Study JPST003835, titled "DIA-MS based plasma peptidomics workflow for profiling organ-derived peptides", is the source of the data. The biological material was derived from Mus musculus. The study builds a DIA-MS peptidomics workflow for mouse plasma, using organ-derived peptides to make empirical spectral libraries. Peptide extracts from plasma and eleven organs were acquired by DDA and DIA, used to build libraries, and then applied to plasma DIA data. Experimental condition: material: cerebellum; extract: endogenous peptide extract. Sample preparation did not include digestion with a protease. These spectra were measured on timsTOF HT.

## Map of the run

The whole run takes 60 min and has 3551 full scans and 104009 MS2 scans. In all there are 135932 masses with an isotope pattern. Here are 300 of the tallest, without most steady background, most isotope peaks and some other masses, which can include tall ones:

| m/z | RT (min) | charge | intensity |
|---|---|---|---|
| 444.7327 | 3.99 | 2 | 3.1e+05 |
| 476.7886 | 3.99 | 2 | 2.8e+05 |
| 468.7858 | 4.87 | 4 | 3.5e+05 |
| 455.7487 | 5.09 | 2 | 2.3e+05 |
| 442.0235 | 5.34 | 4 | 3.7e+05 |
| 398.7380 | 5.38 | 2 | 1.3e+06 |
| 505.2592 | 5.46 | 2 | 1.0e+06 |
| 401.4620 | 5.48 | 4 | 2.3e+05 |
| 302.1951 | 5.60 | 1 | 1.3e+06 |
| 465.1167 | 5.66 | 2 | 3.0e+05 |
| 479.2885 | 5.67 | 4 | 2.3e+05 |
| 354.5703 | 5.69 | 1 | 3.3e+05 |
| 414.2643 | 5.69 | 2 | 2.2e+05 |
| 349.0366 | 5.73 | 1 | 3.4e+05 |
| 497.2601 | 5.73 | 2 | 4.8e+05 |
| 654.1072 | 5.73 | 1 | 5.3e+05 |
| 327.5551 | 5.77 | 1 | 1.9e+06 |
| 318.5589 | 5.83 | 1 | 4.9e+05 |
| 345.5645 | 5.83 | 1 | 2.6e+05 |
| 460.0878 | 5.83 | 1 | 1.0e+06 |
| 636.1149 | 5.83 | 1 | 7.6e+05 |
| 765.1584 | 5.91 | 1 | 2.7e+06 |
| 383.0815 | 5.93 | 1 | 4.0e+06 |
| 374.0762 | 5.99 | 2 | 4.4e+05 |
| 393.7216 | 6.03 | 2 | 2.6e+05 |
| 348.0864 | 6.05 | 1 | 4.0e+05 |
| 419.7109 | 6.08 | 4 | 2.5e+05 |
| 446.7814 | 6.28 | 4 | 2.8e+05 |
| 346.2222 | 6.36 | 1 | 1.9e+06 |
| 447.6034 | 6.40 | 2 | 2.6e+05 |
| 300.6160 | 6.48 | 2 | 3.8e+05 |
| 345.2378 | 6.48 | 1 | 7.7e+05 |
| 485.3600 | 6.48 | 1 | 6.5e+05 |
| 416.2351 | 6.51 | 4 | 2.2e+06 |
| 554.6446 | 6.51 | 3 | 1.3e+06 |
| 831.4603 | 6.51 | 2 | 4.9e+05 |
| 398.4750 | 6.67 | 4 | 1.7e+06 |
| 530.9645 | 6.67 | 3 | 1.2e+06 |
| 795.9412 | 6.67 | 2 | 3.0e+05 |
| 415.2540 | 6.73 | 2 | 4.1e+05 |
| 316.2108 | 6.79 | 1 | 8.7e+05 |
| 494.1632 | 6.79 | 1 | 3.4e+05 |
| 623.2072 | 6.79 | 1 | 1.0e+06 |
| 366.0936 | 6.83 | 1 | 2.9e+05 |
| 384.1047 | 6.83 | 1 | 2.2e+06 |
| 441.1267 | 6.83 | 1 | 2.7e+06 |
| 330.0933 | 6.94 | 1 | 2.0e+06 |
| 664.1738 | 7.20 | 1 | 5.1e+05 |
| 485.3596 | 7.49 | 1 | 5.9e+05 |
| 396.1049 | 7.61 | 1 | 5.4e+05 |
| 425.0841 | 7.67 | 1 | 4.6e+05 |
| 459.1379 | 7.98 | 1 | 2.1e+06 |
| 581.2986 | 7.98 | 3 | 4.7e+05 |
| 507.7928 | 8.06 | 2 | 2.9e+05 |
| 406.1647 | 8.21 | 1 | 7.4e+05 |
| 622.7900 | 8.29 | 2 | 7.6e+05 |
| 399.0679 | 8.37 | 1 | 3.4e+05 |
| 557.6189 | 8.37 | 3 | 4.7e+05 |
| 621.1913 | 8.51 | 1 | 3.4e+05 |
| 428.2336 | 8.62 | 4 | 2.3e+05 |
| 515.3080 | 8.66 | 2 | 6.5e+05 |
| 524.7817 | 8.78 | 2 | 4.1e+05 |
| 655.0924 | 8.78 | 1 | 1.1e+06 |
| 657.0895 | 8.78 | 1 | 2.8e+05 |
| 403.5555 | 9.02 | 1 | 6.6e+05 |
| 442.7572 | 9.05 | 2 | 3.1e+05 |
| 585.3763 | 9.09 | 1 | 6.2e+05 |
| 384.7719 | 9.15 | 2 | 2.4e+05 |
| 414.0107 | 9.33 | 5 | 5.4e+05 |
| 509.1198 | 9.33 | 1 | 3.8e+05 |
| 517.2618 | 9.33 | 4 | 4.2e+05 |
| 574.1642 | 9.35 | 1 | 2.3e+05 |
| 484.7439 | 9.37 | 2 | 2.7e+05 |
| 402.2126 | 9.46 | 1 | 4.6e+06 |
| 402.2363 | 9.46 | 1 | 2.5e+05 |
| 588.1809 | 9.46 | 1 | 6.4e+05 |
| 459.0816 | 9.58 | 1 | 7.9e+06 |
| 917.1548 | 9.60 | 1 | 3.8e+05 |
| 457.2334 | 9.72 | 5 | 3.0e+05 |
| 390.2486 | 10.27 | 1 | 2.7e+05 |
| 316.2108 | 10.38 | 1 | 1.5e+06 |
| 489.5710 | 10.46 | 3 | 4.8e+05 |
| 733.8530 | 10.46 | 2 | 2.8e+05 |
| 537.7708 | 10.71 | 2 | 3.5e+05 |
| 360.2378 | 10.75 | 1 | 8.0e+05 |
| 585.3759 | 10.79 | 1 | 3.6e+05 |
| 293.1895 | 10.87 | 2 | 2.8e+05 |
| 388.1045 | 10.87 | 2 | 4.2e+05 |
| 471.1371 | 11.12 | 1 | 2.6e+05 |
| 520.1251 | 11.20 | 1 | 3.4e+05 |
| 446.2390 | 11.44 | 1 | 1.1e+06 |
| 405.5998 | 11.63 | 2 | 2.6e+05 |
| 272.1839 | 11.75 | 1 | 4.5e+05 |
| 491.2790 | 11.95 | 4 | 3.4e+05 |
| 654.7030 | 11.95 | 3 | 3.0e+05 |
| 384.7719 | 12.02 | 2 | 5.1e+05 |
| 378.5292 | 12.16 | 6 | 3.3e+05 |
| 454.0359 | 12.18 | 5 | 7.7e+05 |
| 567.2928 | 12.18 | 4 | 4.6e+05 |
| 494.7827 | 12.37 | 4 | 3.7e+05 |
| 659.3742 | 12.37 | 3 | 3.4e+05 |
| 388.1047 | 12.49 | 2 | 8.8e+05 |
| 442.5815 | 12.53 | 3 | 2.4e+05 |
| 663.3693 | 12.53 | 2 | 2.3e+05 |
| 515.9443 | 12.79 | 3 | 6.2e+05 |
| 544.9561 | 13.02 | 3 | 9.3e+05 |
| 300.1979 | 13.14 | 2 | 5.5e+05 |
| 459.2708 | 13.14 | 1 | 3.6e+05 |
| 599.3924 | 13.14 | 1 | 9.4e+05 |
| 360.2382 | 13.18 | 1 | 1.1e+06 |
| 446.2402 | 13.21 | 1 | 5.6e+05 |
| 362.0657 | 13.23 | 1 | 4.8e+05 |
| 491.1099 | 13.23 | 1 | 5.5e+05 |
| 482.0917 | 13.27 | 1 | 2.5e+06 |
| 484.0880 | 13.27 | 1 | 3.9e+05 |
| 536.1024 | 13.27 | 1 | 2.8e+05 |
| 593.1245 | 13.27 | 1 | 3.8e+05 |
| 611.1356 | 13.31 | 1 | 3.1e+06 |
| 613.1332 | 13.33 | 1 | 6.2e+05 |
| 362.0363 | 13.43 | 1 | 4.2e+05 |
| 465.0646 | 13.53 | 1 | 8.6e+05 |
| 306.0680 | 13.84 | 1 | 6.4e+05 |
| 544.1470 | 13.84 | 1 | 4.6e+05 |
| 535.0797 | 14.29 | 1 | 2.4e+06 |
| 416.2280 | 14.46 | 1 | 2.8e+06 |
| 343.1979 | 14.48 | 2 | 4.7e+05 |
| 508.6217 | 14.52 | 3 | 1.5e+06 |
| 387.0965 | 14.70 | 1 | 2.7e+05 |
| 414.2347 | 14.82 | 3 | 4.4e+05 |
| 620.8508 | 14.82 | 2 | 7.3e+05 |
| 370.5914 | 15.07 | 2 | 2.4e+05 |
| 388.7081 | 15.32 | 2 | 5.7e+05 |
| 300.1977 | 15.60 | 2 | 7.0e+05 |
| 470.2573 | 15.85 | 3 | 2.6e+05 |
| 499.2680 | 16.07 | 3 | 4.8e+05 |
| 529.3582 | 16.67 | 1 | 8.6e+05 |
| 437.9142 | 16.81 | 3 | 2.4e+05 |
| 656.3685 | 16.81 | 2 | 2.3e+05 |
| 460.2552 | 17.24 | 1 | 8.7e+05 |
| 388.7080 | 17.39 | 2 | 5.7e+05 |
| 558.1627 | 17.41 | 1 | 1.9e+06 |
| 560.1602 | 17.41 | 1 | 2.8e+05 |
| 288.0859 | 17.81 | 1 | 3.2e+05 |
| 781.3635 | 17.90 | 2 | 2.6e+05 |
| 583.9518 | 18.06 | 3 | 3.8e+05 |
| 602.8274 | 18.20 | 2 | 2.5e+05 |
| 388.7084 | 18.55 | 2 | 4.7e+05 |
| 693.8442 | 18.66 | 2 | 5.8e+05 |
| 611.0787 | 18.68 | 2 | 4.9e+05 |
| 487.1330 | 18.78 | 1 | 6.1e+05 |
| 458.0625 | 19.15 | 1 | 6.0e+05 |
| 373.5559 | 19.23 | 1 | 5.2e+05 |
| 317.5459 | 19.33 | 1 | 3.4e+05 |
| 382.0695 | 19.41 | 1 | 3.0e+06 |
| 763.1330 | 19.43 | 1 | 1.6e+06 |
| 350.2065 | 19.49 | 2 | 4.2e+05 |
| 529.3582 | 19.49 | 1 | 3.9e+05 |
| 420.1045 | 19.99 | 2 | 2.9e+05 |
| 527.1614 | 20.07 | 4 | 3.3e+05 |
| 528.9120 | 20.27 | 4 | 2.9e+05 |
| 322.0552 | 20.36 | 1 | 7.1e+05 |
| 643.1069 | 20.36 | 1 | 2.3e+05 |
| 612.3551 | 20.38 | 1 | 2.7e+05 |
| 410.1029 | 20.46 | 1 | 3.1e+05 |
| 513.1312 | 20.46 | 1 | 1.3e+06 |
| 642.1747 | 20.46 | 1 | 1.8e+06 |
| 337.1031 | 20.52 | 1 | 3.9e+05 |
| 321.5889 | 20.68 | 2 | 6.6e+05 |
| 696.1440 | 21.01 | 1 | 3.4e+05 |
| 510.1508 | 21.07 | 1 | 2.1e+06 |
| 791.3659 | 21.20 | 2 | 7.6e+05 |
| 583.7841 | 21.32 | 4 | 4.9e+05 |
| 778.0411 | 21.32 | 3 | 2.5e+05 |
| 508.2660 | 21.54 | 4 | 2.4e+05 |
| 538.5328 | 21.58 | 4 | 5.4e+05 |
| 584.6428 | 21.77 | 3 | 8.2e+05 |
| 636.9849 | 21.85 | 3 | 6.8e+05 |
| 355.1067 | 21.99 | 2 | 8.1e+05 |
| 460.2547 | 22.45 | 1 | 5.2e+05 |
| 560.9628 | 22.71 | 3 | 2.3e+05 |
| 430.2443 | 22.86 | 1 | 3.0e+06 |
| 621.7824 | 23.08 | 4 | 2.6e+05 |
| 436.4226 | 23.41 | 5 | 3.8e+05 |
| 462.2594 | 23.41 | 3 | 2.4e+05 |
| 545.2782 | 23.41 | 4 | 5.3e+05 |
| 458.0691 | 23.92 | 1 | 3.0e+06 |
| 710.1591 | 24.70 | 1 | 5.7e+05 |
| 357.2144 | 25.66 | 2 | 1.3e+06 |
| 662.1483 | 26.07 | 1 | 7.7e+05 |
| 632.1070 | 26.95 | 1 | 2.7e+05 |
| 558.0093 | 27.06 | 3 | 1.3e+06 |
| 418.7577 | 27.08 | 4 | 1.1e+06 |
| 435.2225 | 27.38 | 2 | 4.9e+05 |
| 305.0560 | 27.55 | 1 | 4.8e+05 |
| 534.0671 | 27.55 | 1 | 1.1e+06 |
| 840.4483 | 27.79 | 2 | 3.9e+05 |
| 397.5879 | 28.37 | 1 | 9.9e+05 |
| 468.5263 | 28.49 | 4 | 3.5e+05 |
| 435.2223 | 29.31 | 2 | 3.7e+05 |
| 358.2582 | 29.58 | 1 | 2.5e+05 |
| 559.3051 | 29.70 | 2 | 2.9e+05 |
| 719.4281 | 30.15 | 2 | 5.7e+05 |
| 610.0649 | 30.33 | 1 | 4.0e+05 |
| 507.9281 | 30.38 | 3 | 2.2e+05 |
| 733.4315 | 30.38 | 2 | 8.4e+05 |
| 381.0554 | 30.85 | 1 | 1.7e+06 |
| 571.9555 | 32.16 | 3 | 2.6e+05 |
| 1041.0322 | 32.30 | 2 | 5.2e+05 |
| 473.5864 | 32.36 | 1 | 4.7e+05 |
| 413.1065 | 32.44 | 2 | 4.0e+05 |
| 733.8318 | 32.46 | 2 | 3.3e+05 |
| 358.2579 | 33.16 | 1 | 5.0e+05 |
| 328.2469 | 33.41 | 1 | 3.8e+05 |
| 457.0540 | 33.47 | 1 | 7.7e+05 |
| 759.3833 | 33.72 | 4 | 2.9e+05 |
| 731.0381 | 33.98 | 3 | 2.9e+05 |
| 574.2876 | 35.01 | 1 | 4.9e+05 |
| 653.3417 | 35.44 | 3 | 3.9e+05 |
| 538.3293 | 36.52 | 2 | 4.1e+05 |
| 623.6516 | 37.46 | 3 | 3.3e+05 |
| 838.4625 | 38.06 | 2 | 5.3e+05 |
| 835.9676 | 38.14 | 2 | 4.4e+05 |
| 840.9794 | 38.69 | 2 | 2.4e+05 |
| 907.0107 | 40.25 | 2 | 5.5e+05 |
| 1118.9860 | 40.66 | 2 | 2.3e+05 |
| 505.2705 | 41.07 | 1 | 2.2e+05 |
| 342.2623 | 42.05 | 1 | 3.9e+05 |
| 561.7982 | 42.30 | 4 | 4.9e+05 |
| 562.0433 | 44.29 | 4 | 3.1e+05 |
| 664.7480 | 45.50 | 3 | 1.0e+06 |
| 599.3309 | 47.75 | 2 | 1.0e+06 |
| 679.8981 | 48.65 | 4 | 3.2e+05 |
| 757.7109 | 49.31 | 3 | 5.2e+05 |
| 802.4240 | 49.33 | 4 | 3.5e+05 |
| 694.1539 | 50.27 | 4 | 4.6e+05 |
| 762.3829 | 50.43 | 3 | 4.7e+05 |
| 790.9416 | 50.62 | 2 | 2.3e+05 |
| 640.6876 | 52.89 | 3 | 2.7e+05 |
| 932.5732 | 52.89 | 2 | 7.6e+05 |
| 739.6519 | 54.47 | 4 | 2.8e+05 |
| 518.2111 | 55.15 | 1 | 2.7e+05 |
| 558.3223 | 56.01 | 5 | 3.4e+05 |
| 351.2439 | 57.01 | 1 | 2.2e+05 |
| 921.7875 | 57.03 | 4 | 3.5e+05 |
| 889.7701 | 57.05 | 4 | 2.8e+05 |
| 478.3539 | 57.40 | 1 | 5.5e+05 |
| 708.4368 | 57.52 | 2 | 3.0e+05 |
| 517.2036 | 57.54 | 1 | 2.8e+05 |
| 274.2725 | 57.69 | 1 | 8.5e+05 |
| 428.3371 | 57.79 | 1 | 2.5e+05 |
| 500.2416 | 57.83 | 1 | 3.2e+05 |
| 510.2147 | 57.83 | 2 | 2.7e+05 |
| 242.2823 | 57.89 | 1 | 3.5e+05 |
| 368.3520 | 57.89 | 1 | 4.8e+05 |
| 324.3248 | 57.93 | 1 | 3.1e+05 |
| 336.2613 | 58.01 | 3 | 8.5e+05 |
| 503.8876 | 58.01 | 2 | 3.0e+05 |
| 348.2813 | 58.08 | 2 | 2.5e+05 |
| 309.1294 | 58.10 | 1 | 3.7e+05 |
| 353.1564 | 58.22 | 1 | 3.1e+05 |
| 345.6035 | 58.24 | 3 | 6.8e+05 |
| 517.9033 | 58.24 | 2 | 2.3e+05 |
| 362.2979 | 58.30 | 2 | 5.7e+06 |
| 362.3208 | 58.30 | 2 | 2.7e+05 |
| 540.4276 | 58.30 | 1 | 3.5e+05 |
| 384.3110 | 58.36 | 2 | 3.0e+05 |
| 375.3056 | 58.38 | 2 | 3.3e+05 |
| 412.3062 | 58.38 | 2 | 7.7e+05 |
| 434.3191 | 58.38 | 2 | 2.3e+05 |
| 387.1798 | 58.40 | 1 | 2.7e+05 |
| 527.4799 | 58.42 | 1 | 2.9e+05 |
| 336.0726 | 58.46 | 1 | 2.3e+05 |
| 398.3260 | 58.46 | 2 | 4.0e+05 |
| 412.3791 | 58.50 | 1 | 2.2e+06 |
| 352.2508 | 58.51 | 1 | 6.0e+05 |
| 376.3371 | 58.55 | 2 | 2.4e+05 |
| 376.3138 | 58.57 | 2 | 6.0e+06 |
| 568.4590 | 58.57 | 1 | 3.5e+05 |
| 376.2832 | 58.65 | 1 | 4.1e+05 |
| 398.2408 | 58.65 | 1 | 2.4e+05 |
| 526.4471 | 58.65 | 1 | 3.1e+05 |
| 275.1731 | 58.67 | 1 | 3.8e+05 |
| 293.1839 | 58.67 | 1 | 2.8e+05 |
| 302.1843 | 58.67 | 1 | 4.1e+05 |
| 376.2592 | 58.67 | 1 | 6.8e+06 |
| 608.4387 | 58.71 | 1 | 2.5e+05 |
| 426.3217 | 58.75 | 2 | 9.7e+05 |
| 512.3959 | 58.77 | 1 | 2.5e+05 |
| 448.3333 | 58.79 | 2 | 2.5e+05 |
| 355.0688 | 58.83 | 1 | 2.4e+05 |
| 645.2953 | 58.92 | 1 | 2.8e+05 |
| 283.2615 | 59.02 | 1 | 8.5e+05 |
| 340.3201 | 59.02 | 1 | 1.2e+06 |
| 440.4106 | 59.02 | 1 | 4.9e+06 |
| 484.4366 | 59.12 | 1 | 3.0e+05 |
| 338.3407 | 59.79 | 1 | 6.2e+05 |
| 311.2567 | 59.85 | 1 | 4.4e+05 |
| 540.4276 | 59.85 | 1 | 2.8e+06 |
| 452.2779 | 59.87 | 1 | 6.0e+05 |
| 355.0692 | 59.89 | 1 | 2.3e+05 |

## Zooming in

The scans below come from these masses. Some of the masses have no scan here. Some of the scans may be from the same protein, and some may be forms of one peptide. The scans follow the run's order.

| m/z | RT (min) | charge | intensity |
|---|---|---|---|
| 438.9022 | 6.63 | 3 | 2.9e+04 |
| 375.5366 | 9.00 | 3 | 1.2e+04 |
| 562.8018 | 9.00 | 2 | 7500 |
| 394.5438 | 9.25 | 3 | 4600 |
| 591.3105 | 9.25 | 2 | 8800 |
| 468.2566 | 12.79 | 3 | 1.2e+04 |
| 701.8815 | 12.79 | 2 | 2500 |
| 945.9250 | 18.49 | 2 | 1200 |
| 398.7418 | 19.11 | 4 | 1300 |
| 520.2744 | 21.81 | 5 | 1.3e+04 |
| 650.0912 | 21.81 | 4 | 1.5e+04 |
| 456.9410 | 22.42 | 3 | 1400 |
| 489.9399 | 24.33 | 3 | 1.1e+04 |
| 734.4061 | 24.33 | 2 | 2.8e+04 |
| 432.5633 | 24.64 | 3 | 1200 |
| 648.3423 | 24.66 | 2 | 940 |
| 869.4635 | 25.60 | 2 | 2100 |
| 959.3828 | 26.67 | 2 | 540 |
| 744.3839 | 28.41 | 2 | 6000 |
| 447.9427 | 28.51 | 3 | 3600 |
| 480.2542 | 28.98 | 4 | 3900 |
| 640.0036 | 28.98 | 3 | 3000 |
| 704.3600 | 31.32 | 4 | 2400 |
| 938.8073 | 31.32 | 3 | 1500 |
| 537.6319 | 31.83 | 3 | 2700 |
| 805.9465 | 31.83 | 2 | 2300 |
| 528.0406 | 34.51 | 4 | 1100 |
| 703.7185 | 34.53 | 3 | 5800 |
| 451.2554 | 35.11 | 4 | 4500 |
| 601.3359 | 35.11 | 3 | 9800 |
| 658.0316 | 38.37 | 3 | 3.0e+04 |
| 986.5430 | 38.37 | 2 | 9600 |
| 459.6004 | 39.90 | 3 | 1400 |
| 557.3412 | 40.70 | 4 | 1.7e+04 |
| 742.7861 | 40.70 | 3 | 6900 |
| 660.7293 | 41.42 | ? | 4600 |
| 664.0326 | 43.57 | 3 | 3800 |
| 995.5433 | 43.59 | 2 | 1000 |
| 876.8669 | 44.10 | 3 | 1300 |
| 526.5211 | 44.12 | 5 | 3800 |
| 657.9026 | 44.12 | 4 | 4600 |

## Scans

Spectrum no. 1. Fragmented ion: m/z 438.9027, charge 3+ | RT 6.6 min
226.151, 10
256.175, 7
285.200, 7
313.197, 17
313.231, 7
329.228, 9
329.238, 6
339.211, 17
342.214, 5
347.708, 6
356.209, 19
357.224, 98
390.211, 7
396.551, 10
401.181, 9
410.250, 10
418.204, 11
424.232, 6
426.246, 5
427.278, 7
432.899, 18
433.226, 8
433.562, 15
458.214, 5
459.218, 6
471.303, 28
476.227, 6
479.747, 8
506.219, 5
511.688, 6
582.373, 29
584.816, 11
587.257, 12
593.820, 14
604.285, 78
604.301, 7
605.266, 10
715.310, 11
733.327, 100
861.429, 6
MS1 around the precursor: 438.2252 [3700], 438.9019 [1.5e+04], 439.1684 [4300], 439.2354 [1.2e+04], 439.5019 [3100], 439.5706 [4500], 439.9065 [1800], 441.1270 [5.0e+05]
Annotated peaks: 418.204 [y3 +RDQ], 604.285 [y4 +W], 733.327 [y5 +E], 861.429 [y6 +K], 479.747 [y7(2+) +P], 256.175 [b2 +RV], 357.224 [b3 +T], 582.373 [b5 +PK], 356.209 [b6(2+) +E], 584.816 [b9(2+) +WRD], 401.181 [y3-NH3], 587.257 [y4-NH3], 715.310 [y5-H2O], 339.211 [b3-H2O], 329.228 [a3], 432.899 [precursor-H2O(3+)], 433.226 [precursor-NH3(3+)], 458.214 [internal-WRD]
Proposed sequence: RVTPKEWRDQ
Conf.: very high, 99%

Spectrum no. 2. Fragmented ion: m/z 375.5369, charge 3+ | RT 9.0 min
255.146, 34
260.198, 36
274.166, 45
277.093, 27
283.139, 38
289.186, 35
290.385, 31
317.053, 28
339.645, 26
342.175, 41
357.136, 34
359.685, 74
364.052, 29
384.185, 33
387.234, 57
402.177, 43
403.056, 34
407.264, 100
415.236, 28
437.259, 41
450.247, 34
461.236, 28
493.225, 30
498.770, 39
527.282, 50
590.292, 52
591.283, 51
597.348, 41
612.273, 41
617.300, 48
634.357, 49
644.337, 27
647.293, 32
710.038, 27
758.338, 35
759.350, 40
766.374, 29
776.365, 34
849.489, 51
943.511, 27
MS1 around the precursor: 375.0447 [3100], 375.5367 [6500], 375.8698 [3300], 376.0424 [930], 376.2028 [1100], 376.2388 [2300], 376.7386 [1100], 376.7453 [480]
Annotated peaks: 260.198 [y2 +LK], 407.264 [y3 +F], 498.770 [y9(2+)], 527.282 [y10(2+) +G], 849.489 [y8-H2O]
Proposed sequence: AGESGKSTFLK
Conf.: very high, 99%

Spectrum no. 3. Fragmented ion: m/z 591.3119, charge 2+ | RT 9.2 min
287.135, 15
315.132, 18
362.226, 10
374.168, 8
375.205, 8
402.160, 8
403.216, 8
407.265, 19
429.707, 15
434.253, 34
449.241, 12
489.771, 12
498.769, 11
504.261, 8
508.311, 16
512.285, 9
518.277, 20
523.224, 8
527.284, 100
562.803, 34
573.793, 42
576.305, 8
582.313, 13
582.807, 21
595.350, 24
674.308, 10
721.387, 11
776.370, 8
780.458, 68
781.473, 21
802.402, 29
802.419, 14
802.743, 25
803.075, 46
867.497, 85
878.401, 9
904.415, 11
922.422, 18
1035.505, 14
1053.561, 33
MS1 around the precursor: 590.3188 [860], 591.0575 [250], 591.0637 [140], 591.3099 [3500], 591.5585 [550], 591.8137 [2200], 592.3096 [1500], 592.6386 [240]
Against scan 2, this peptide measures about 57.02 Da heavier. Shared peaks include that scan's y3, y9(2+) and y10(2+).
Annotated peaks: 407.265 [y3 +FLK], 508.311 [y4 +T], 595.350 [y5 +S], 362.226 [y6(2+) +K], 780.458 [y7 +G], 867.497 [y8 +S], 434.253 [y8(2+)], 498.769 [y9(2+) +E], 1053.561 [y10 +G], 527.284 [y10(2+)], 562.803 [y11(2+) +A], 315.132 [b4], 402.160 [b5 +S], 674.308 [b8 +GKS], 922.422 [b10 +TF], 1035.505 [b11 +L], 489.771 [y9-H2O(2+)], 518.277 [y10-H2O(2+)], 904.415 [b10-H2O], 287.135 [a4], 374.168 [a5], 582.313 [precursor-H2O(2+)], 582.807 [precursor-NH3(2+)], 449.241 [internal-STFL]
Proposed sequence: GAGESGKSTFLK
Conf.: very high, 99%

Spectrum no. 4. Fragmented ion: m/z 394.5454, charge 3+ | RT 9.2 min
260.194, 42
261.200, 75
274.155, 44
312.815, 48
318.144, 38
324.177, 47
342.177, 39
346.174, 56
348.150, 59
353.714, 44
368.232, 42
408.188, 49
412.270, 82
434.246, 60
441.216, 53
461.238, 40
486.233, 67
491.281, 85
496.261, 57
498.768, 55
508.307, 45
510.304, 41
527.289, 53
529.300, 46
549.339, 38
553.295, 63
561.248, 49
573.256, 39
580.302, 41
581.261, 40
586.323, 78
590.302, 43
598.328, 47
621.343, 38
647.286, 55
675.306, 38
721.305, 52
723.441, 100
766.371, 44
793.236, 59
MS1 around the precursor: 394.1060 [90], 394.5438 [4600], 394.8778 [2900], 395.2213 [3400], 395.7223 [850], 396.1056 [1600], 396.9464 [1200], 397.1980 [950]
The same neutral mass as scan 3, at another charge and at about the same time. Recurring here: scan 3's y4, y8(2+), y9(2+) and y10(2+).
Annotated peaks: 260.194 [y2 +LK], 508.307 [y4 +TF], 723.441 [y6 +KS], 434.246 [y8(2+) +SG], 498.768 [y9(2+) +E], 527.289 [y10(2+) +G], 491.281 [y4-NH3], 353.714 [y6-NH3(2+)]
Proposed sequence: GAGESGKSTFLK
Conf.: very high, 99%

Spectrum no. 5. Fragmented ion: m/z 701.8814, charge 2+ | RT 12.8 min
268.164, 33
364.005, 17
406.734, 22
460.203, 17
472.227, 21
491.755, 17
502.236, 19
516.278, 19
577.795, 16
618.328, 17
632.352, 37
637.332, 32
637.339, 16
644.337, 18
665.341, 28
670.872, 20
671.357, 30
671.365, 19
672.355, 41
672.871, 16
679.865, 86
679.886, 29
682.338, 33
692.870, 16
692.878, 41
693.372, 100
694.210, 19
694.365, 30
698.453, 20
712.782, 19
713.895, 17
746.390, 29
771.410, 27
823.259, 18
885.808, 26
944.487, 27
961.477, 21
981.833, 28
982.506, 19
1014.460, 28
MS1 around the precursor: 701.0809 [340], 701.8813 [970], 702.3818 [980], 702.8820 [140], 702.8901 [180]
Annotated peaks: 632.352 [y5], 746.390 [y6 +N], 961.477 [y8 +NT], 771.410 [b7], 982.506 [b9 +PN], 491.755 [b9(2+)], 268.164 [b3-H2O], 692.878 [precursor-H2O(2+)], 693.372 [precursor-NH3(2+)]
Proposed sequence: ATLRNTNPNFVR
Conf.: high, 90%

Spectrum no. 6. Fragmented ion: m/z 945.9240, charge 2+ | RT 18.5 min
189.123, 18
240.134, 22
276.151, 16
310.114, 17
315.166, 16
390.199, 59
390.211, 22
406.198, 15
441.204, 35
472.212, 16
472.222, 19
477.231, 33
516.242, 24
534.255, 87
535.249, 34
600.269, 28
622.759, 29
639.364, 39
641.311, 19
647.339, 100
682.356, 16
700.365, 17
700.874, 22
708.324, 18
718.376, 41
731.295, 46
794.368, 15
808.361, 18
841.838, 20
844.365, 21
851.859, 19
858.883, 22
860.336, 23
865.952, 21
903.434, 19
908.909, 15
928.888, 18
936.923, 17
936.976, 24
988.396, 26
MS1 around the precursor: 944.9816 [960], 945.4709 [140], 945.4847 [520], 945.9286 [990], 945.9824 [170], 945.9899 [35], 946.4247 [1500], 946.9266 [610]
Annotated peaks: 189.123 [y2 +LG], 276.151 [y3 +S], 390.199 [y5 +GG], 477.231 [y6 +S], 534.255 [y7 +G], 647.339 [y8 +L], 718.376 [y9 +A], 731.295 [b7], 860.336 [b8 +E], 988.396 [b9 +Q], 622.759 [b13(2+)], 808.361 [b18(2+)], 851.859 [b19(2+) +S], 315.166 [y4-H2O], 516.242 [y7-H2O], 700.365 [y9-H2O], 936.923 [precursor-H2O(2+)]
Proposed sequence: (+42.01)-ADRDSGSEQGGAALGSGGSLG
Conf.: very high, 99%

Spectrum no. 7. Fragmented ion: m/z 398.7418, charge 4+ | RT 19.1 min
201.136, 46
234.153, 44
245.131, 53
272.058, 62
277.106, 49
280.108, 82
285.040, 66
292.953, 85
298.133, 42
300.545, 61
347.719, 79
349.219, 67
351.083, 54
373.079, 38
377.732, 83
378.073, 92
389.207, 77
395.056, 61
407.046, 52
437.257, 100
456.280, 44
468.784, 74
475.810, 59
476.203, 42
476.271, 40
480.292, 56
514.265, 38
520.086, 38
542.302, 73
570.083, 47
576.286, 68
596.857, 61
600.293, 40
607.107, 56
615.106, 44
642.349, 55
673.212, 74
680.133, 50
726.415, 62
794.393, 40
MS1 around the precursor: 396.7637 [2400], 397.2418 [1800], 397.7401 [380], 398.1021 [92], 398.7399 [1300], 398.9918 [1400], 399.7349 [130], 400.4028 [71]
Annotated peaks: none made
Proposed sequence: no confident match

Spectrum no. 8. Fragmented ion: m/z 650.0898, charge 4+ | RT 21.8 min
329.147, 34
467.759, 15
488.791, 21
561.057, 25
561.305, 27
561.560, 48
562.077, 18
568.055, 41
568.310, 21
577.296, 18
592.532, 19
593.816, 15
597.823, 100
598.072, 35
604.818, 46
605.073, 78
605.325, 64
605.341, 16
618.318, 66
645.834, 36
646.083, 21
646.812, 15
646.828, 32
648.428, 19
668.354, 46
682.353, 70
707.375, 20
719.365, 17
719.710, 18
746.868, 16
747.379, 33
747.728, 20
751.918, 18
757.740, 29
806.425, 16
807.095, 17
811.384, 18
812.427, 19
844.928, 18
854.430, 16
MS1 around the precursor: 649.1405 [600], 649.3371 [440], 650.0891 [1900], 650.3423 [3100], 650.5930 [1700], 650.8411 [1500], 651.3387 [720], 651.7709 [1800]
Annotated peaks: 329.147 [y2 +FY], 488.791 [y7(2+)], 618.318 [b12(2+)], 646.828 [b13(2+) +G], 682.353 [b14(2+) +A], 746.868 [b15(2+) +E], 811.384 [b16(2+) +E], 719.365 [b20(3+)], 645.834 [precursor-NH3(4+)], 646.083 [precursor-NH3(4+) 13C]
Proposed sequence: RNPANRLGSGPDGAEEIKRHIFY
Conf.: high, 90%

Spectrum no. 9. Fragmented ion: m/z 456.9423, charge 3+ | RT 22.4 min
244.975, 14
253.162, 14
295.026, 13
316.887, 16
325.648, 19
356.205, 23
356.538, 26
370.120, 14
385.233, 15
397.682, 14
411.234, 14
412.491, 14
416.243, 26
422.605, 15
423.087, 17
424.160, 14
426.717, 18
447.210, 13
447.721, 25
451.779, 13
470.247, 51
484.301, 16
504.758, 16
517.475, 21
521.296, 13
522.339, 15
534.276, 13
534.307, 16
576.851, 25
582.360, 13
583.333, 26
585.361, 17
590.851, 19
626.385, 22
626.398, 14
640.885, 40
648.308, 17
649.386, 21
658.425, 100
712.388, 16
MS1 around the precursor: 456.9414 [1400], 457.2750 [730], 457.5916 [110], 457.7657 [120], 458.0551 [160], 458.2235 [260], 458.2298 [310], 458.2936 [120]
Annotated peaks: 658.425 [y6], 585.361 [y10(2+)], 649.386 [y11(2+) +Q], 356.205 [b3 +AQR], 470.247 [b4 +N], 583.333 [b5 +L], 534.307 [b9(2+)], 590.851 [b10(2+) +L], 385.233 [y7-NH3(2+)], 576.851 [y10-NH3(2+)]
Proposed sequence: AQRNLQSLRLVA
Conf.: very high, 99%

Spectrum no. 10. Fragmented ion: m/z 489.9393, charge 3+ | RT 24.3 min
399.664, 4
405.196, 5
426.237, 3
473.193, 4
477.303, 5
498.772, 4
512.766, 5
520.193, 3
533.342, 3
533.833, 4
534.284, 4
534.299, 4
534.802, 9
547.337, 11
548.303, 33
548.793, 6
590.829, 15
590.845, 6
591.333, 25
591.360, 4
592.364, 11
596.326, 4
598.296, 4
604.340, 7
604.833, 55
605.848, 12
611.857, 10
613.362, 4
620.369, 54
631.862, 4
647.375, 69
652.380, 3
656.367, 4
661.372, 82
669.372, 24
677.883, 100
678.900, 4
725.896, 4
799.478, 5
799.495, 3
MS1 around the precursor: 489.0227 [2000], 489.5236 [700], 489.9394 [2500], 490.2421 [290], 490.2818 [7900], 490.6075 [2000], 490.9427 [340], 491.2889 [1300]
Annotated peaks: 799.478 [y7], 620.369 [y12(2+)], 677.883 [y13(2+) +D], 598.296 [b6], 512.766 [b10(2+)], 604.833 [b12(2+) +AL], 661.372 [b13(2+) +L], 611.857 [y12-NH3(2+)], 669.372 [y13-NH3(2+)]
Proposed sequence: (+42.01)-ADGGRVAQARALLQ
Conf.: very high, 99%

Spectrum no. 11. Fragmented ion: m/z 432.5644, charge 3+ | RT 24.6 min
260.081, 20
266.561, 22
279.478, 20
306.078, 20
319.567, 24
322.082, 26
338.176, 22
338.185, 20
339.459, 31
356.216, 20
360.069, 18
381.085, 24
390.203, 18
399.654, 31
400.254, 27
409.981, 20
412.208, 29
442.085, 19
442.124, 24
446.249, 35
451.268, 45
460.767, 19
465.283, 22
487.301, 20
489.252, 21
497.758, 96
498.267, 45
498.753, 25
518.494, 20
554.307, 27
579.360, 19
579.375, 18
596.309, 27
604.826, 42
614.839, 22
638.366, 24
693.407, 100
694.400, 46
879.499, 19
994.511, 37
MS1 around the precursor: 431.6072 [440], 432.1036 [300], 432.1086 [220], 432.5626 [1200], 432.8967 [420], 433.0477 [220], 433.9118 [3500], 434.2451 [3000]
Annotated peaks: 338.185 [y2 +YR], 451.268 [y3 +L], 579.360 [y4 +K], 693.407 [y5 +N], 879.499 [y6 +W], 994.511 [y7 +D], 497.758 [y7(2+)], 554.307 [y8(2+) +I], 604.826 [y9(2+) +T], 489.252 [y7-NH3(2+)], 596.309 [y9-NH3(2+)]
Proposed sequence: STIDWNKLYR
Conf.: very high, 99%

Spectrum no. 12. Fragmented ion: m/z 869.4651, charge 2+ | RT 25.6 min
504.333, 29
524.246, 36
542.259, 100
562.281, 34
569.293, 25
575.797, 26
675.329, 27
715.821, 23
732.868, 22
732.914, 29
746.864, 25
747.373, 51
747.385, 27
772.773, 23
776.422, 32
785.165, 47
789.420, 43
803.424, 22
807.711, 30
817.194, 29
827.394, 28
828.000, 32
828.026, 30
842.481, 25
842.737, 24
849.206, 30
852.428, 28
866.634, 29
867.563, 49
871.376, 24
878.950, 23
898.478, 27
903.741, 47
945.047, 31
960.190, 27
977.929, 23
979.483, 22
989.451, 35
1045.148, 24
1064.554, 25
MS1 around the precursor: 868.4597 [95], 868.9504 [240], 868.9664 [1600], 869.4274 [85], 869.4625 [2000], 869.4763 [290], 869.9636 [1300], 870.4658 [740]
Annotated peaks: none made
Proposed sequence: unidentified

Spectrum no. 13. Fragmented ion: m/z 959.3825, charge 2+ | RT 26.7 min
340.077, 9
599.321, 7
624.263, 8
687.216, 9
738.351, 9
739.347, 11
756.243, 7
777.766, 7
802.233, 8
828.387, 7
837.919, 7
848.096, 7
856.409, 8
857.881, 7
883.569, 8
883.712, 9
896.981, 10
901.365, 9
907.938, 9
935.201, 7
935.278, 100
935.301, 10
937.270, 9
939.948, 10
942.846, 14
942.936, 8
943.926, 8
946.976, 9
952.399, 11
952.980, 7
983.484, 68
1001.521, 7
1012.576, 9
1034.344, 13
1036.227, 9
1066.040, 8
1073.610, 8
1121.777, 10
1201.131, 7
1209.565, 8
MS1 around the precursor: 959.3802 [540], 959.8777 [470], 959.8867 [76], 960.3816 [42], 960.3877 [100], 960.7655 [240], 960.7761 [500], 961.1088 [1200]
Annotated peaks: 935.278 [y8], 1034.344 [y9 +V], 624.263 [b5], 983.484 [b8 +IFV]
Proposed sequence: LEEHDIFVPEDDDDDD
Conf.: high, 90%

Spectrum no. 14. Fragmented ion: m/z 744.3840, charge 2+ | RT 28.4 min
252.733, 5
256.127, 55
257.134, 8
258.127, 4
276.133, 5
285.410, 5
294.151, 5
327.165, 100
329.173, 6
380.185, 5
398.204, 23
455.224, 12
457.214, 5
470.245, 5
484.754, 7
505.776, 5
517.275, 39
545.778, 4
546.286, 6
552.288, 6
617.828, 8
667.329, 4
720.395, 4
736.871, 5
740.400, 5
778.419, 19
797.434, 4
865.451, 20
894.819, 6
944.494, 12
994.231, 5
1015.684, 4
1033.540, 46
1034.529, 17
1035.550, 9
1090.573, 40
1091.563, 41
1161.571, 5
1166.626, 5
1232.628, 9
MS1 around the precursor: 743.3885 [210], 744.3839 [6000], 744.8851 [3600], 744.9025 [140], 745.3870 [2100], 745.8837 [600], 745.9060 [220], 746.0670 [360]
Annotated peaks: 778.419 [y6], 865.451 [y7 +S], 1033.540 [y9 +PA], 517.275 [y9(2+)], 1090.573 [y10 +G], 545.778 [y10(2+)], 1232.628 [y12 +AA], 256.127 [b3 +(+42.01)-AAA], 327.165 [b4 +A], 398.204 [b5 +A], 455.224 [b6 +G], 552.288 [b7 +P], 276.133 [y2-H2O], 380.185 [b5-H2O]
Proposed sequence: (+42.01)-AAAAAGPASSQRLFQ
Conf.: very high, 99%

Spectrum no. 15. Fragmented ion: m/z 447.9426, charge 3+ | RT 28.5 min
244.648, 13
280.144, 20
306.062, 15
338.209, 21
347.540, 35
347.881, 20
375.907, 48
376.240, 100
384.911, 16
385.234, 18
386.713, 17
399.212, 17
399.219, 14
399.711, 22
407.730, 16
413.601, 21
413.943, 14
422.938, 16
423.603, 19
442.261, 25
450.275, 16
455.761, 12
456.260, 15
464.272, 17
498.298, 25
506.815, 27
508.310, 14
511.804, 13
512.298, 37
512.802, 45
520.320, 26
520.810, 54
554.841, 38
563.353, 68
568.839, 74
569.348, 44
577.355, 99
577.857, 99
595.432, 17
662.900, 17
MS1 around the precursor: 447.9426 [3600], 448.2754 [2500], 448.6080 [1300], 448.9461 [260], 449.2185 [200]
Annotated peaks: 280.144 [b4(2+)], 407.730 [b6(2+) +VR], 464.272 [b7(2+) +I], 520.810 [b8(2+) +L], 577.355 [b9(2+) +L], 399.212 [b6-NH3(2+)], 455.761 [b7-NH3(2+)], 511.804 [b8-H2O(2+)], 512.298 [b8-NH3(2+)], 568.839 [b9-NH3(2+)], 512.802 [b8-NH3(2+) 13C], 577.857 [b9(2+) 13C]
Proposed sequence: MRRDVRILLLG
Conf.: very high, 99%

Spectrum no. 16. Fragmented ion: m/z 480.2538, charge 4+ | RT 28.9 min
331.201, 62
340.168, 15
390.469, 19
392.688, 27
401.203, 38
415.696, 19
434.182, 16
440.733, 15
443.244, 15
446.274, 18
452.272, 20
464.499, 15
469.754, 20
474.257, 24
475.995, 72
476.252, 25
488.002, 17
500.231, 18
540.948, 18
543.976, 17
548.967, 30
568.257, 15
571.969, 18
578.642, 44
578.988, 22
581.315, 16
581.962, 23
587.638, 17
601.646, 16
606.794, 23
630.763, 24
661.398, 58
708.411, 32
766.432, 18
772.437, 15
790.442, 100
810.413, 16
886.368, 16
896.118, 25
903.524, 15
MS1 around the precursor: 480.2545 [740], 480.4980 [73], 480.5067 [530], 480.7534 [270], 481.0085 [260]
Annotated peaks: 446.274 [y4], 661.398 [y6 +SK], 331.201 [y6(2+)], 790.442 [y7 +E], 903.524 [y8 +I], 452.272 [y8(2+)], 708.411 [y12(2+)], 548.967 [y14(3+) +DN], 772.437 [y7-H2O], 475.995 [precursor-NH3(4+)]
Proposed sequence: WSDNWRGIIESKRASL
Conf.: high, 90%

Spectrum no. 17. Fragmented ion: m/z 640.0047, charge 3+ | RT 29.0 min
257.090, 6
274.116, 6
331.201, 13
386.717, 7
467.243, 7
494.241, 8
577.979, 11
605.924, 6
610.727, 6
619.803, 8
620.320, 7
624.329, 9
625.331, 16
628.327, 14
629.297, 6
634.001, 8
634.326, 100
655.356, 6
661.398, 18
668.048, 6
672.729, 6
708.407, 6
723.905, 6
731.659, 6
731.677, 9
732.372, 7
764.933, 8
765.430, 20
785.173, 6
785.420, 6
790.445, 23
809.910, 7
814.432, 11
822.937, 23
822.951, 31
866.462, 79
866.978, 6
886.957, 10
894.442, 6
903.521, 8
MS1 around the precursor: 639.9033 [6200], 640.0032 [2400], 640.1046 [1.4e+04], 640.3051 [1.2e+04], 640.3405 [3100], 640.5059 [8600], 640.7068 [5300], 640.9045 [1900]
Same neutral mass as scan 16, at another charge and at about the same time. Shared peaks include scan 16's y6, y6(2+), y7, y8 and y12(2+).
Annotated peaks: 661.398 [y6], 331.201 [y6(2+)], 790.445 [y7 +E], 903.521 [y8 +I], 708.407 [y12(2+)], 765.430 [y13(2+) +N], 822.951 [y14(2+) +D], 866.462 [y15(2+) +S], 577.979 [y15(3+)], 274.116 [b2 +WS], 629.297 [b10(2+)], 386.717 [y7-H2O(2+)], 814.432 [y14-NH3(2+)], 634.001 [precursor-H2O(3+)], 634.326 [precursor-NH3(3+)]
Proposed sequence: WSDNWRGIIESKRASL
Conf.: high, 90%

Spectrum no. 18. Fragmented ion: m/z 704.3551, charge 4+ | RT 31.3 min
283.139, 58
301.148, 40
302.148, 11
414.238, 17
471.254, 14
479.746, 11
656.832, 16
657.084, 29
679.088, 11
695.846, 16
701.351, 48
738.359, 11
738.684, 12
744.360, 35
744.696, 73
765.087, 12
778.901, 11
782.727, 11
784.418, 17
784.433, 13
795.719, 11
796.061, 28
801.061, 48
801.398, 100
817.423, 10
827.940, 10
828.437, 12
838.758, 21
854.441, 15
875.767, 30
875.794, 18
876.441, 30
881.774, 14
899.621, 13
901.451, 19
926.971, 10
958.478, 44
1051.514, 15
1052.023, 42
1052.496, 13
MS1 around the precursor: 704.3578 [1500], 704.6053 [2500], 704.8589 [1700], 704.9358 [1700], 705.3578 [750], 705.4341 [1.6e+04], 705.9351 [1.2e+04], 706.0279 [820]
Annotated peaks: 958.478 [y7], 479.746 [y7(2+)], 784.418 [y13(2+)], 827.940 [y14(2+) +S], 901.451 [y15(2+) +M(+15.99)], 1051.514 [y17(2+) +WN], 701.351 [y17(3+)], 744.360 [y18(3+) +E], 801.061 [y20(3+) +GI], 838.758 [y21(3+) +I], 301.148 [b3 +ATQ], 414.238 [b4 +I], 471.254 [b5 +G], 283.139 [b3-H2O], 744.696 [y18(3+) 13C], 801.398 [y20(3+) 13C], 828.437 [y14(2+) 13C]
Proposed sequence: ATQIGIEWNM(+15.99)SPVGRVTPKEWRDQ
Conf.: high, 90%

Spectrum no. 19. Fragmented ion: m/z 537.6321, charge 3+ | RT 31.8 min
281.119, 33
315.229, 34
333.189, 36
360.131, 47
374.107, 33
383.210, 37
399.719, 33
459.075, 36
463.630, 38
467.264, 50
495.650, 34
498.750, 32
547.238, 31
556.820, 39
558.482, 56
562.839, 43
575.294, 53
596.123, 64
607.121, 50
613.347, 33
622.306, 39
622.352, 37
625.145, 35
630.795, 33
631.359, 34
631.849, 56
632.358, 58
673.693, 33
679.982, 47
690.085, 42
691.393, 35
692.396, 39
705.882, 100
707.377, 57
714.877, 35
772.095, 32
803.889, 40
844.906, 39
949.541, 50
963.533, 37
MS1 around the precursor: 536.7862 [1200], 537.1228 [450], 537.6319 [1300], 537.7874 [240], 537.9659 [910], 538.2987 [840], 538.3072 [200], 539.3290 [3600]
Annotated peaks: 692.396 [y6], 949.541 [y8 +KE], 613.347 [y10(2+) +LY], 705.882 [y12(2+) +GQ]
Proposed sequence: TVGQLYKESLTKLM
Conf.: high, 90%

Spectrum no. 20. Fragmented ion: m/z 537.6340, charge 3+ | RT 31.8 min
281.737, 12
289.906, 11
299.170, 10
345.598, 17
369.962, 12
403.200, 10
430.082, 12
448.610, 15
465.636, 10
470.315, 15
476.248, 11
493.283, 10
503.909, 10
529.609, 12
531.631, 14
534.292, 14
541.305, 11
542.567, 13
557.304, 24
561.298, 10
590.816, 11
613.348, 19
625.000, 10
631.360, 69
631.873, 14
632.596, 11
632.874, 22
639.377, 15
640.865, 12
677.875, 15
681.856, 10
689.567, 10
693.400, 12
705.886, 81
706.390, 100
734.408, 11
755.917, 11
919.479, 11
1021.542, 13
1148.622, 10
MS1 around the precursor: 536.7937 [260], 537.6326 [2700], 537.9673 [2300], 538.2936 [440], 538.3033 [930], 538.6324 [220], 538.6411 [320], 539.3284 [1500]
Annotated peaks: 613.348 [y10(2+)], 705.886 [y12(2+) +GQ], 919.479 [b8], 531.631 [precursor-H2O(3+)], 706.390 [y12(2+) 13C]
Proposed sequence: TVGQLYKESLTKLM
Conf.: low, 60%

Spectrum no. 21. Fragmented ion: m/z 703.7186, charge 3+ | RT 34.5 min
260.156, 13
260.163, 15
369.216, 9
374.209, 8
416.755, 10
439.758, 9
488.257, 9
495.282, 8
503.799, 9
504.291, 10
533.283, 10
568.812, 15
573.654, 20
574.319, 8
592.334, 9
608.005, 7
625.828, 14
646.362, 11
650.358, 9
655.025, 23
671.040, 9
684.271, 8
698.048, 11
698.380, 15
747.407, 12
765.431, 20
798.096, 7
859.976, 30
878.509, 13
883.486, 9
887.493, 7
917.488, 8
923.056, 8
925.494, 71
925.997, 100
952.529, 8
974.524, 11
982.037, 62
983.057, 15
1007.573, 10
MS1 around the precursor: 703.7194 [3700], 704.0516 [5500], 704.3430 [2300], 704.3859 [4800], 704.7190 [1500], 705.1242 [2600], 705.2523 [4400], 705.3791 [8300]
Annotated peaks: 260.163 [y2 +LQ], 504.291 [y4 +IM], 747.407 [y6 +KD], 374.209 [y6(2+)], 974.524 [y8 +NL], 765.431 [b7], 878.509 [b8 +L], 439.758 [b8(2+)], 859.976 [b15(2+)], 925.494 [b16(2+) +M], 982.037 [b17(2+) +L], 533.283 [b5-H2O], 698.048 [precursor-NH3(3+)], 488.257 [internal-KDIM], 698.380 [precursor-NH3(3+) 13C], 925.997 [b16(2+) 13C]
Proposed sequence: HAVKDTILQENLKDIMLQ
Conf.: high, 90%

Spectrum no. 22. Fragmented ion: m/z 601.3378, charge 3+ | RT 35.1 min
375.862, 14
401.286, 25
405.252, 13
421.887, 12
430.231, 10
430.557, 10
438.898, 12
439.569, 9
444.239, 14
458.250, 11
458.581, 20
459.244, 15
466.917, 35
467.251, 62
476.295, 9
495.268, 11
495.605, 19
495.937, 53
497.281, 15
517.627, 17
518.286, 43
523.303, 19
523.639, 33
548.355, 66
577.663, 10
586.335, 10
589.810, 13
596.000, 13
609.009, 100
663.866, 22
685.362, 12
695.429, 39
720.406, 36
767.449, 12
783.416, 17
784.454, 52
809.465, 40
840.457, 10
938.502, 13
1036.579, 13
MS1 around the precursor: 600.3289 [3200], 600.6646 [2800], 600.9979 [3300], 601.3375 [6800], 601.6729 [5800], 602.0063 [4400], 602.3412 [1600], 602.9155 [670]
Annotated peaks: 401.286 [y3 +LLR], 548.355 [y4 +F], 695.429 [y5 +F], 809.465 [y6 +N], 938.502 [y7 +E], 518.286 [y8(2+) +P], 663.866 [y10(2+) +KY], 720.406 [y11(2+) +I], 784.454 [y12(2+) +K], 523.303 [y12(3+)], 577.663 [y13(3+) +Y], 476.295 [b4], 767.449 [b6 +KY], 497.281 [b8(2+) +PE], 405.252 [internal-YKI], 523.639 [y12(3+) 13C]
Proposed sequence: AYKIKYPENFFLLR
Conf.: very high, 99%

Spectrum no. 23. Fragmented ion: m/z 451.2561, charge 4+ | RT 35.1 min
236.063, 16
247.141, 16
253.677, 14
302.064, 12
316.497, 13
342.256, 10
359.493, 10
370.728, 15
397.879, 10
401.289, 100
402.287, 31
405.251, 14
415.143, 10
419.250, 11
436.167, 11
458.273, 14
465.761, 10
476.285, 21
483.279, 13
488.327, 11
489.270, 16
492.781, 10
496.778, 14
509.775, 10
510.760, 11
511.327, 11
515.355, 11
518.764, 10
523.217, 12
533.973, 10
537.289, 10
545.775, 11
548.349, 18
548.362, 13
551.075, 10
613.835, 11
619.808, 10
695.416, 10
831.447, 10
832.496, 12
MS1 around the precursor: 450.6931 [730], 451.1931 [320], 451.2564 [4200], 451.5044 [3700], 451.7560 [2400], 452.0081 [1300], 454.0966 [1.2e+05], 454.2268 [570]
Same neutral mass as scan 22, in a different charge state and at about the same time. Recurring here: scan 22's b4, y3, y4 and y5.
Annotated peaks: 401.289 [y3 +LLR], 548.349 [y4 +F], 695.416 [y5 +F], 476.285 [b4], 509.775 [y8-NH3(2+)], 458.273 [b4-H2O], 545.775 [b9-NH3(2+)], 405.251 [internal-YKI]
Proposed sequence: AYKIKYPENFFLLR
Conf.: high, 90%

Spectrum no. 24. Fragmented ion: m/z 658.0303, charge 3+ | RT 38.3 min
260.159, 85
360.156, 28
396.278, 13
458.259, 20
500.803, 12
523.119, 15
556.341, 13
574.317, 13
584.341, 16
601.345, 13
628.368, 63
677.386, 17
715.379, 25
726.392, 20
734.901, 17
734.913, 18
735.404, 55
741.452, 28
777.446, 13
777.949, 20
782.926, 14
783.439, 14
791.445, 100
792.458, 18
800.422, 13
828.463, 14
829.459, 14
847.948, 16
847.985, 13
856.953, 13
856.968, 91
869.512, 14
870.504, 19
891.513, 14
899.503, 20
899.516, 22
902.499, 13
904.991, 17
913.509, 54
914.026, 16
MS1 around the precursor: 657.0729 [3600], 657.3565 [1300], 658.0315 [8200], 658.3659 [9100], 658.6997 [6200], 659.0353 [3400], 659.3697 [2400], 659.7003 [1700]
Compared with scan 21, this peptide measures about 137.06 Da lighter. Recurring here: scan 21's y2. Shifted by that mass, divided by the ion's charge: scan 21's b7 to 628.368 (b6 here), b8 to 741.452 (b7 here), b15(2+) to 791.445 (b14(2+) here), b16(2+) to 856.968 (b15(2+) here), b17(2+) to 913.509 (b16(2+) here).
Annotated peaks: 260.159 [y2 +LQ], 628.368 [b6], 741.452 [b7 +L], 869.512 [b8 +Q], 677.386 [b12(2+)], 734.901 [b13(2+) +D], 791.445 [b14(2+) +I], 856.968 [b15(2+) +M], 913.509 [b16(2+) +L], 726.392 [b13-NH3(2+)], 782.926 [b14-NH3(2+)], 847.948 [b15-H2O(2+)], 904.991 [b16-NH3(2+)], 360.156 [internal-DIM], 458.259 [internal-KDTI]
Proposed sequence: AVKDTILQENLKDIMLQ
Conf.: very high, 99%

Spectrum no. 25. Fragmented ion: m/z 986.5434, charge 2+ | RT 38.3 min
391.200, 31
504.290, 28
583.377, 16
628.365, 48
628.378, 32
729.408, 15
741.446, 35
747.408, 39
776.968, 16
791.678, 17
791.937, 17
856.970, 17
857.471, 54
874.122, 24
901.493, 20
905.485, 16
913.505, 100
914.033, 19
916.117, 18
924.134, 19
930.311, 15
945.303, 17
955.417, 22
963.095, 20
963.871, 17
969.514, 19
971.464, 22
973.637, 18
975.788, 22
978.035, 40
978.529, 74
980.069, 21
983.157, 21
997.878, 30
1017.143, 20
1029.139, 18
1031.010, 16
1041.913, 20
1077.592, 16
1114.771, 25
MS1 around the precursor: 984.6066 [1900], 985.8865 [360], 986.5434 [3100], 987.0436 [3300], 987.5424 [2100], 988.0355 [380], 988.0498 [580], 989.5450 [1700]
Same neutral mass as scan 24, in a different charge state and at about the same time. Shared peaks include scan 24's b6, b7, b15(2+) and b16(2+).
Annotated peaks: 391.200 [y3 +MLQ], 504.290 [y4 +I], 747.408 [y6 +KD], 729.408 [y12(2+)], 901.493 [y15(2+) +KDT], 628.365 [b6], 741.446 [b7 +L], 856.970 [b15(2+)], 913.505 [b16(2+) +L], 978.035 [precursor-NH3(2+)], 978.529 [precursor-NH3(2+) 13C]
Proposed sequence: AVKDTILQENLKDIMLQ
Conf.: very high, 99%

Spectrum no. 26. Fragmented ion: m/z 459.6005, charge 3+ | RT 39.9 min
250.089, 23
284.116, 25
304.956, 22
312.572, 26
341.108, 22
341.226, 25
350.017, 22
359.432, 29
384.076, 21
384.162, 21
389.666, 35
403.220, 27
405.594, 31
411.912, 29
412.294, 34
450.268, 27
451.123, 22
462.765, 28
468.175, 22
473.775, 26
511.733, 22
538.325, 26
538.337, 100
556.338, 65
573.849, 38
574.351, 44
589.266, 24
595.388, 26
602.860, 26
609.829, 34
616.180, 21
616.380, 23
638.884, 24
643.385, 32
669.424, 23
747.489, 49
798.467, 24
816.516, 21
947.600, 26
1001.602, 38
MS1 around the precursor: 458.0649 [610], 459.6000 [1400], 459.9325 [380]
Annotated peaks: 747.489 [y6], 947.600 [y8 +SL], 538.337 [y9(2+) +Q], 573.849 [y10(2+) +A], 574.351 [y10(2+) 13C]
Proposed sequence: TEAQSLLRALFK
Conf.: high, 90%

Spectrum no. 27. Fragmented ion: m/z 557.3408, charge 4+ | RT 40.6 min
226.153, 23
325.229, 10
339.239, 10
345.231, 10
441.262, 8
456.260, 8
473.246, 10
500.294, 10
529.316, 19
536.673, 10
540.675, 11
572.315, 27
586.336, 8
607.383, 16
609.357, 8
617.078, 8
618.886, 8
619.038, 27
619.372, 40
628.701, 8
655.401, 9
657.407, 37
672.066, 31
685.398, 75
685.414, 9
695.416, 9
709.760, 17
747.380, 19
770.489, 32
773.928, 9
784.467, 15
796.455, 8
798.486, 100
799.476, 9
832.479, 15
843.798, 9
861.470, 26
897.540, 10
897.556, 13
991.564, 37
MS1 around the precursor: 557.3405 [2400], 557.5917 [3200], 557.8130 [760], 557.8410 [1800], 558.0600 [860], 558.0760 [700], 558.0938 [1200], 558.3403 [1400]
Annotated peaks: 991.564 [y9], 672.066 [y19(3+)], 709.760 [y20(3+) +I], 784.467 [b8], 897.556 [b9 +I], 695.416 [b7-H2O]
Proposed sequence: VIVTRSGAILPKPVKMSFGLL
Conf.: high, 90%

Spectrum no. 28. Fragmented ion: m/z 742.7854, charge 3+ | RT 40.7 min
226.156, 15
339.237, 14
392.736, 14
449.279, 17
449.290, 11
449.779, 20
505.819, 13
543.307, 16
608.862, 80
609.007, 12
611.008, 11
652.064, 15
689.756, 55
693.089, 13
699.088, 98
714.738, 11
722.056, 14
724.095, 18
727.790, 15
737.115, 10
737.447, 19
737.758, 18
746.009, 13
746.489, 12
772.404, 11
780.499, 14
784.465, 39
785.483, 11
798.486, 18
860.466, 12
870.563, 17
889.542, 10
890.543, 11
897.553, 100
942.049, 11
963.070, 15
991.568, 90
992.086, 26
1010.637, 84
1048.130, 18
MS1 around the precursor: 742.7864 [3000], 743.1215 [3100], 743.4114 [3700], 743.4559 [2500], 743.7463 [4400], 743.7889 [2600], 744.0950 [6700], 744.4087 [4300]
The same neutral mass as scan 27, at another charge and at about the same time. The peaks in common include that scan's b8, b9 and y9.
Annotated peaks: 449.279 [y4], 991.568 [y9], 608.862 [y11(2+) +PK], 784.465 [b8], 392.736 [b8(2+)], 897.553 [b9 +I], 1010.637 [b10 +L], 505.819 [b10(2+)], 780.499 [b15(2+)], 889.542 [b17(2+) +MS], 963.070 [b18(2+) +F], 1048.130 [b20(2+) +GL], 737.115 [precursor-NH3(3+)], 226.156 [internal-PK], 339.237 [internal-LPK], 737.447 [precursor-NH3(3+) 13C]
Proposed sequence: VIVTRSGAILPKPVKMSFGLL
Conf.: high, 90%

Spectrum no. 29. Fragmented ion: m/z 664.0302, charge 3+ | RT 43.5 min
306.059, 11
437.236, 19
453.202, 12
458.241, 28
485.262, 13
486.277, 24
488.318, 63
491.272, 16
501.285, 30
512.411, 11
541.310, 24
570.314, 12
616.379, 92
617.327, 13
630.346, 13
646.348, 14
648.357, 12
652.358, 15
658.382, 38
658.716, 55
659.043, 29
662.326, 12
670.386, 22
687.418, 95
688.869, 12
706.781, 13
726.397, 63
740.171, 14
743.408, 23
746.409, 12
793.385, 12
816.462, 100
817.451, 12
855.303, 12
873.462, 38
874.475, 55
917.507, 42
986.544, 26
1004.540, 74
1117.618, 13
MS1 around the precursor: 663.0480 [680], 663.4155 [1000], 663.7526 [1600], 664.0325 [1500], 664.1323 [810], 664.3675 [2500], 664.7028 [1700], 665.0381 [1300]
Annotated peaks: 488.318 [y4], 616.379 [y5 +Q], 687.418 [y6 +A], 816.462 [y7 +E], 917.507 [y8 +T], 1004.540 [y9 +S], 1117.618 [y10 +L], 501.285 [b5], 726.397 [b7 +PQ], 873.462 [b8 +F], 437.236 [b8(2+)], 986.544 [b9 +L], 670.386 [y6-NH3], 485.262 [b9-NH3(2+)]
Proposed sequence: AKLGMPQFLSTEAQSLLR
Conf.: very high, 99%

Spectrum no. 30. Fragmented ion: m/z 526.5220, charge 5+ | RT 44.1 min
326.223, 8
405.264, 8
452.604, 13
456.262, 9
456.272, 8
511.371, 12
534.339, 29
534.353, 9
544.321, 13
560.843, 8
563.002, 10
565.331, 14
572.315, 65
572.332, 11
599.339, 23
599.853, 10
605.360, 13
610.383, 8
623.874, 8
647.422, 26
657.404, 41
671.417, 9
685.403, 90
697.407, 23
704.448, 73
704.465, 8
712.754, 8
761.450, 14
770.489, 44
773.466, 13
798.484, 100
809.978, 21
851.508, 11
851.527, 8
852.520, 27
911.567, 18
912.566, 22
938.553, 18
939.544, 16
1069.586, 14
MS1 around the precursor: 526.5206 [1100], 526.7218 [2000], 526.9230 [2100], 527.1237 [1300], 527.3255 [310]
Annotated peaks: 534.339 [y4], 647.422 [y5 +L], 704.448 [y6 +G], 851.508 [y7 +F], 938.553 [y8 +S], 1069.586 [y9 +M], 599.339 [y10(2+) +K], 697.407 [y12(2+) +PV], 761.450 [y13(2+) +K], 809.978 [y14(2+) +P], 456.262 [internal-PVKM]
Proposed sequence: VIVTRSGAILPKPVKMSFGLLRVF
Conf.: high, 90%

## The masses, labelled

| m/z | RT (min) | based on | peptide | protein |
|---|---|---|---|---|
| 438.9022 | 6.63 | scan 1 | RVTPKEWRDQ | Cox7b |
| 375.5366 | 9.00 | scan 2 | AGESGKSTFLK | Gna12 (or a close relative) |
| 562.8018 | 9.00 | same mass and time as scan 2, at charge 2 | AGESGKSTFLK | Gna12 (or a close relative) |
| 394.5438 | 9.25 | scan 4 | GAGESGKSTFLK | Gna12 (or a close relative) |
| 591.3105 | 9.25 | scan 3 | GAGESGKSTFLK | Gna12 (or a close relative) |
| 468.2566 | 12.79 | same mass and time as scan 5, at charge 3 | ATLRNTNPNFVR | Myh10 (or a close relative) |
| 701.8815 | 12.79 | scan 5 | ATLRNTNPNFVR | Myh10 (or a close relative) |
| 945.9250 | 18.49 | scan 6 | (+42.01)-ADRDSGSEQGGAALGSGGSLG | Pura |
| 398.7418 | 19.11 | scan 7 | no label | - |
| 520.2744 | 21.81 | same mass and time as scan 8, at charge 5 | RNPANRLGSGPDGAEEIKRHIFY | Rps6ka1 |
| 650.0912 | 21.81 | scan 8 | RNPANRLGSGPDGAEEIKRHIFY | Rps6ka1 |
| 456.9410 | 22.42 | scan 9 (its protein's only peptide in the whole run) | AQRNLQSLRLVA | Akap17a (rests on one peptide) |
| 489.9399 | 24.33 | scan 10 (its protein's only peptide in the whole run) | (+42.01)-ADGGRVAQARALLQ | Dtd2 (rests on one peptide) |
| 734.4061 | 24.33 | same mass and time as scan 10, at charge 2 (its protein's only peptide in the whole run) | (+42.01)-ADGGRVAQARALLQ | Dtd2 (rests on one peptide) |
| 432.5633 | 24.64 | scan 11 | STIDWNKLYR | Rps6ka1 (or a close relative) |
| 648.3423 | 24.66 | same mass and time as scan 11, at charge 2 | STIDWNKLYR | Rps6ka1 (or a close relative) |
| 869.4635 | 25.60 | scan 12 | no label | - |
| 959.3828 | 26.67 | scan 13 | LEEHDIFVPEDDDDDD | Smdt1 |
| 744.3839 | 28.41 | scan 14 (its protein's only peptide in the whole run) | (+42.01)-AAAAAGPASSQRLFQ | Sugt1 (rests on one peptide) |
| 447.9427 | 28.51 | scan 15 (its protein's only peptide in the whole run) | MRRDVRILLLG | Rhot2 (rests on one peptide) |
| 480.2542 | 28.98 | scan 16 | WSDNWRGIIESKRASL | Nt5c |
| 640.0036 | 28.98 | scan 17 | WSDNWRGIIESKRASL | Nt5c |
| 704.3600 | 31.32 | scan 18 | ATQIGIEWNM(+15.99)SPVGRVTPKEWRDQ | Cox7b |
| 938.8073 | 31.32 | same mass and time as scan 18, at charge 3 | ATQIGIEWNM(+15.99)SPVGRVTPKEWRDQ | Cox7b |
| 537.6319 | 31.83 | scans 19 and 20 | TVGQLYKESLTKLM | Myh10 |
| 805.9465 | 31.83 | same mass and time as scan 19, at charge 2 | TVGQLYKESLTKLM | Myh10 |
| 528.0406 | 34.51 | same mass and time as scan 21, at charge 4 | HAVKDTILQENLKDIMLQ | Gna12 |
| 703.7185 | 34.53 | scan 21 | HAVKDTILQENLKDIMLQ | Gna12 |
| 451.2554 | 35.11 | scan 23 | AYKIKYPENFFLLR | Ppp1cb (or a close relative) |
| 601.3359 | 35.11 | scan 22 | AYKIKYPENFFLLR | Ppp1cb (or a close relative) |
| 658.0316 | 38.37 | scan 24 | AVKDTILQENLKDIMLQ | Gna12 |
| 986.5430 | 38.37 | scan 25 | AVKDTILQENLKDIMLQ | Gna12 |
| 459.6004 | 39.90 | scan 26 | TEAQSLLRALFK | Rps6ka1 |
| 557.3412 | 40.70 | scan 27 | VIVTRSGAILPKPVKMSFGLL | Smdt1 |
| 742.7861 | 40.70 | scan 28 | VIVTRSGAILPKPVKMSFGLL | Smdt1 |
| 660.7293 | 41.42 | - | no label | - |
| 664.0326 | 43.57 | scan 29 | AKLGMPQFLSTEAQSLLR | Rps6ka1 |
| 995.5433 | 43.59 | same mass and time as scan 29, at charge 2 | AKLGMPQFLSTEAQSLLR | Rps6ka1 |
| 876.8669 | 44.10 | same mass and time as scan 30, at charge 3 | VIVTRSGAILPKPVKMSFGLLRVF | Smdt1 |
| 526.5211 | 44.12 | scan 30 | VIVTRSGAILPKPVKMSFGLLRVF | Smdt1 |
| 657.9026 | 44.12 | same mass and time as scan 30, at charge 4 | VIVTRSGAILPKPVKMSFGLLRVF | Smdt1 |

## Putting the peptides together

- Scans 1 and 18: 2 peptides of Cytochrome c oxidase subunit 7B, mitochondrial (Cox7b, P56393). These scans cover residues 57-80 of its 80 residues.
- Scans 2, 3, 4, 21, 24 and 25: 4 peptides of Guanine nucleotide-binding protein subunit alpha-12 (Gna12, P27600). These scans cover residues 62-73 and 362-379 of its 379 residues. 2 of the peptides could also come from a close relative.
- Scans 5 and 19: 2 peptides of Myosin-10 (Myh10, Q61879). These scans cover residues 652-677 of its 1976 residues. 1 of the peptides could also come from a close relative. Scan 20 may belong here too.
- Scans 8, 11, 26 and 29: 4 peptides of Ribosomal protein S6 kinase alpha-1 (Rps6ka1, P18653). These scans cover residues 266-320 of its 724 residues. 1 of the peptides could also come from a close relative.
- Scans 13, 27, 28 and 30: 3 peptides of Essential MCU regulator, mitochondrial (Smdt1, Q9DB10). These scans cover residues 48-71 and 92-107 of its 107 residues.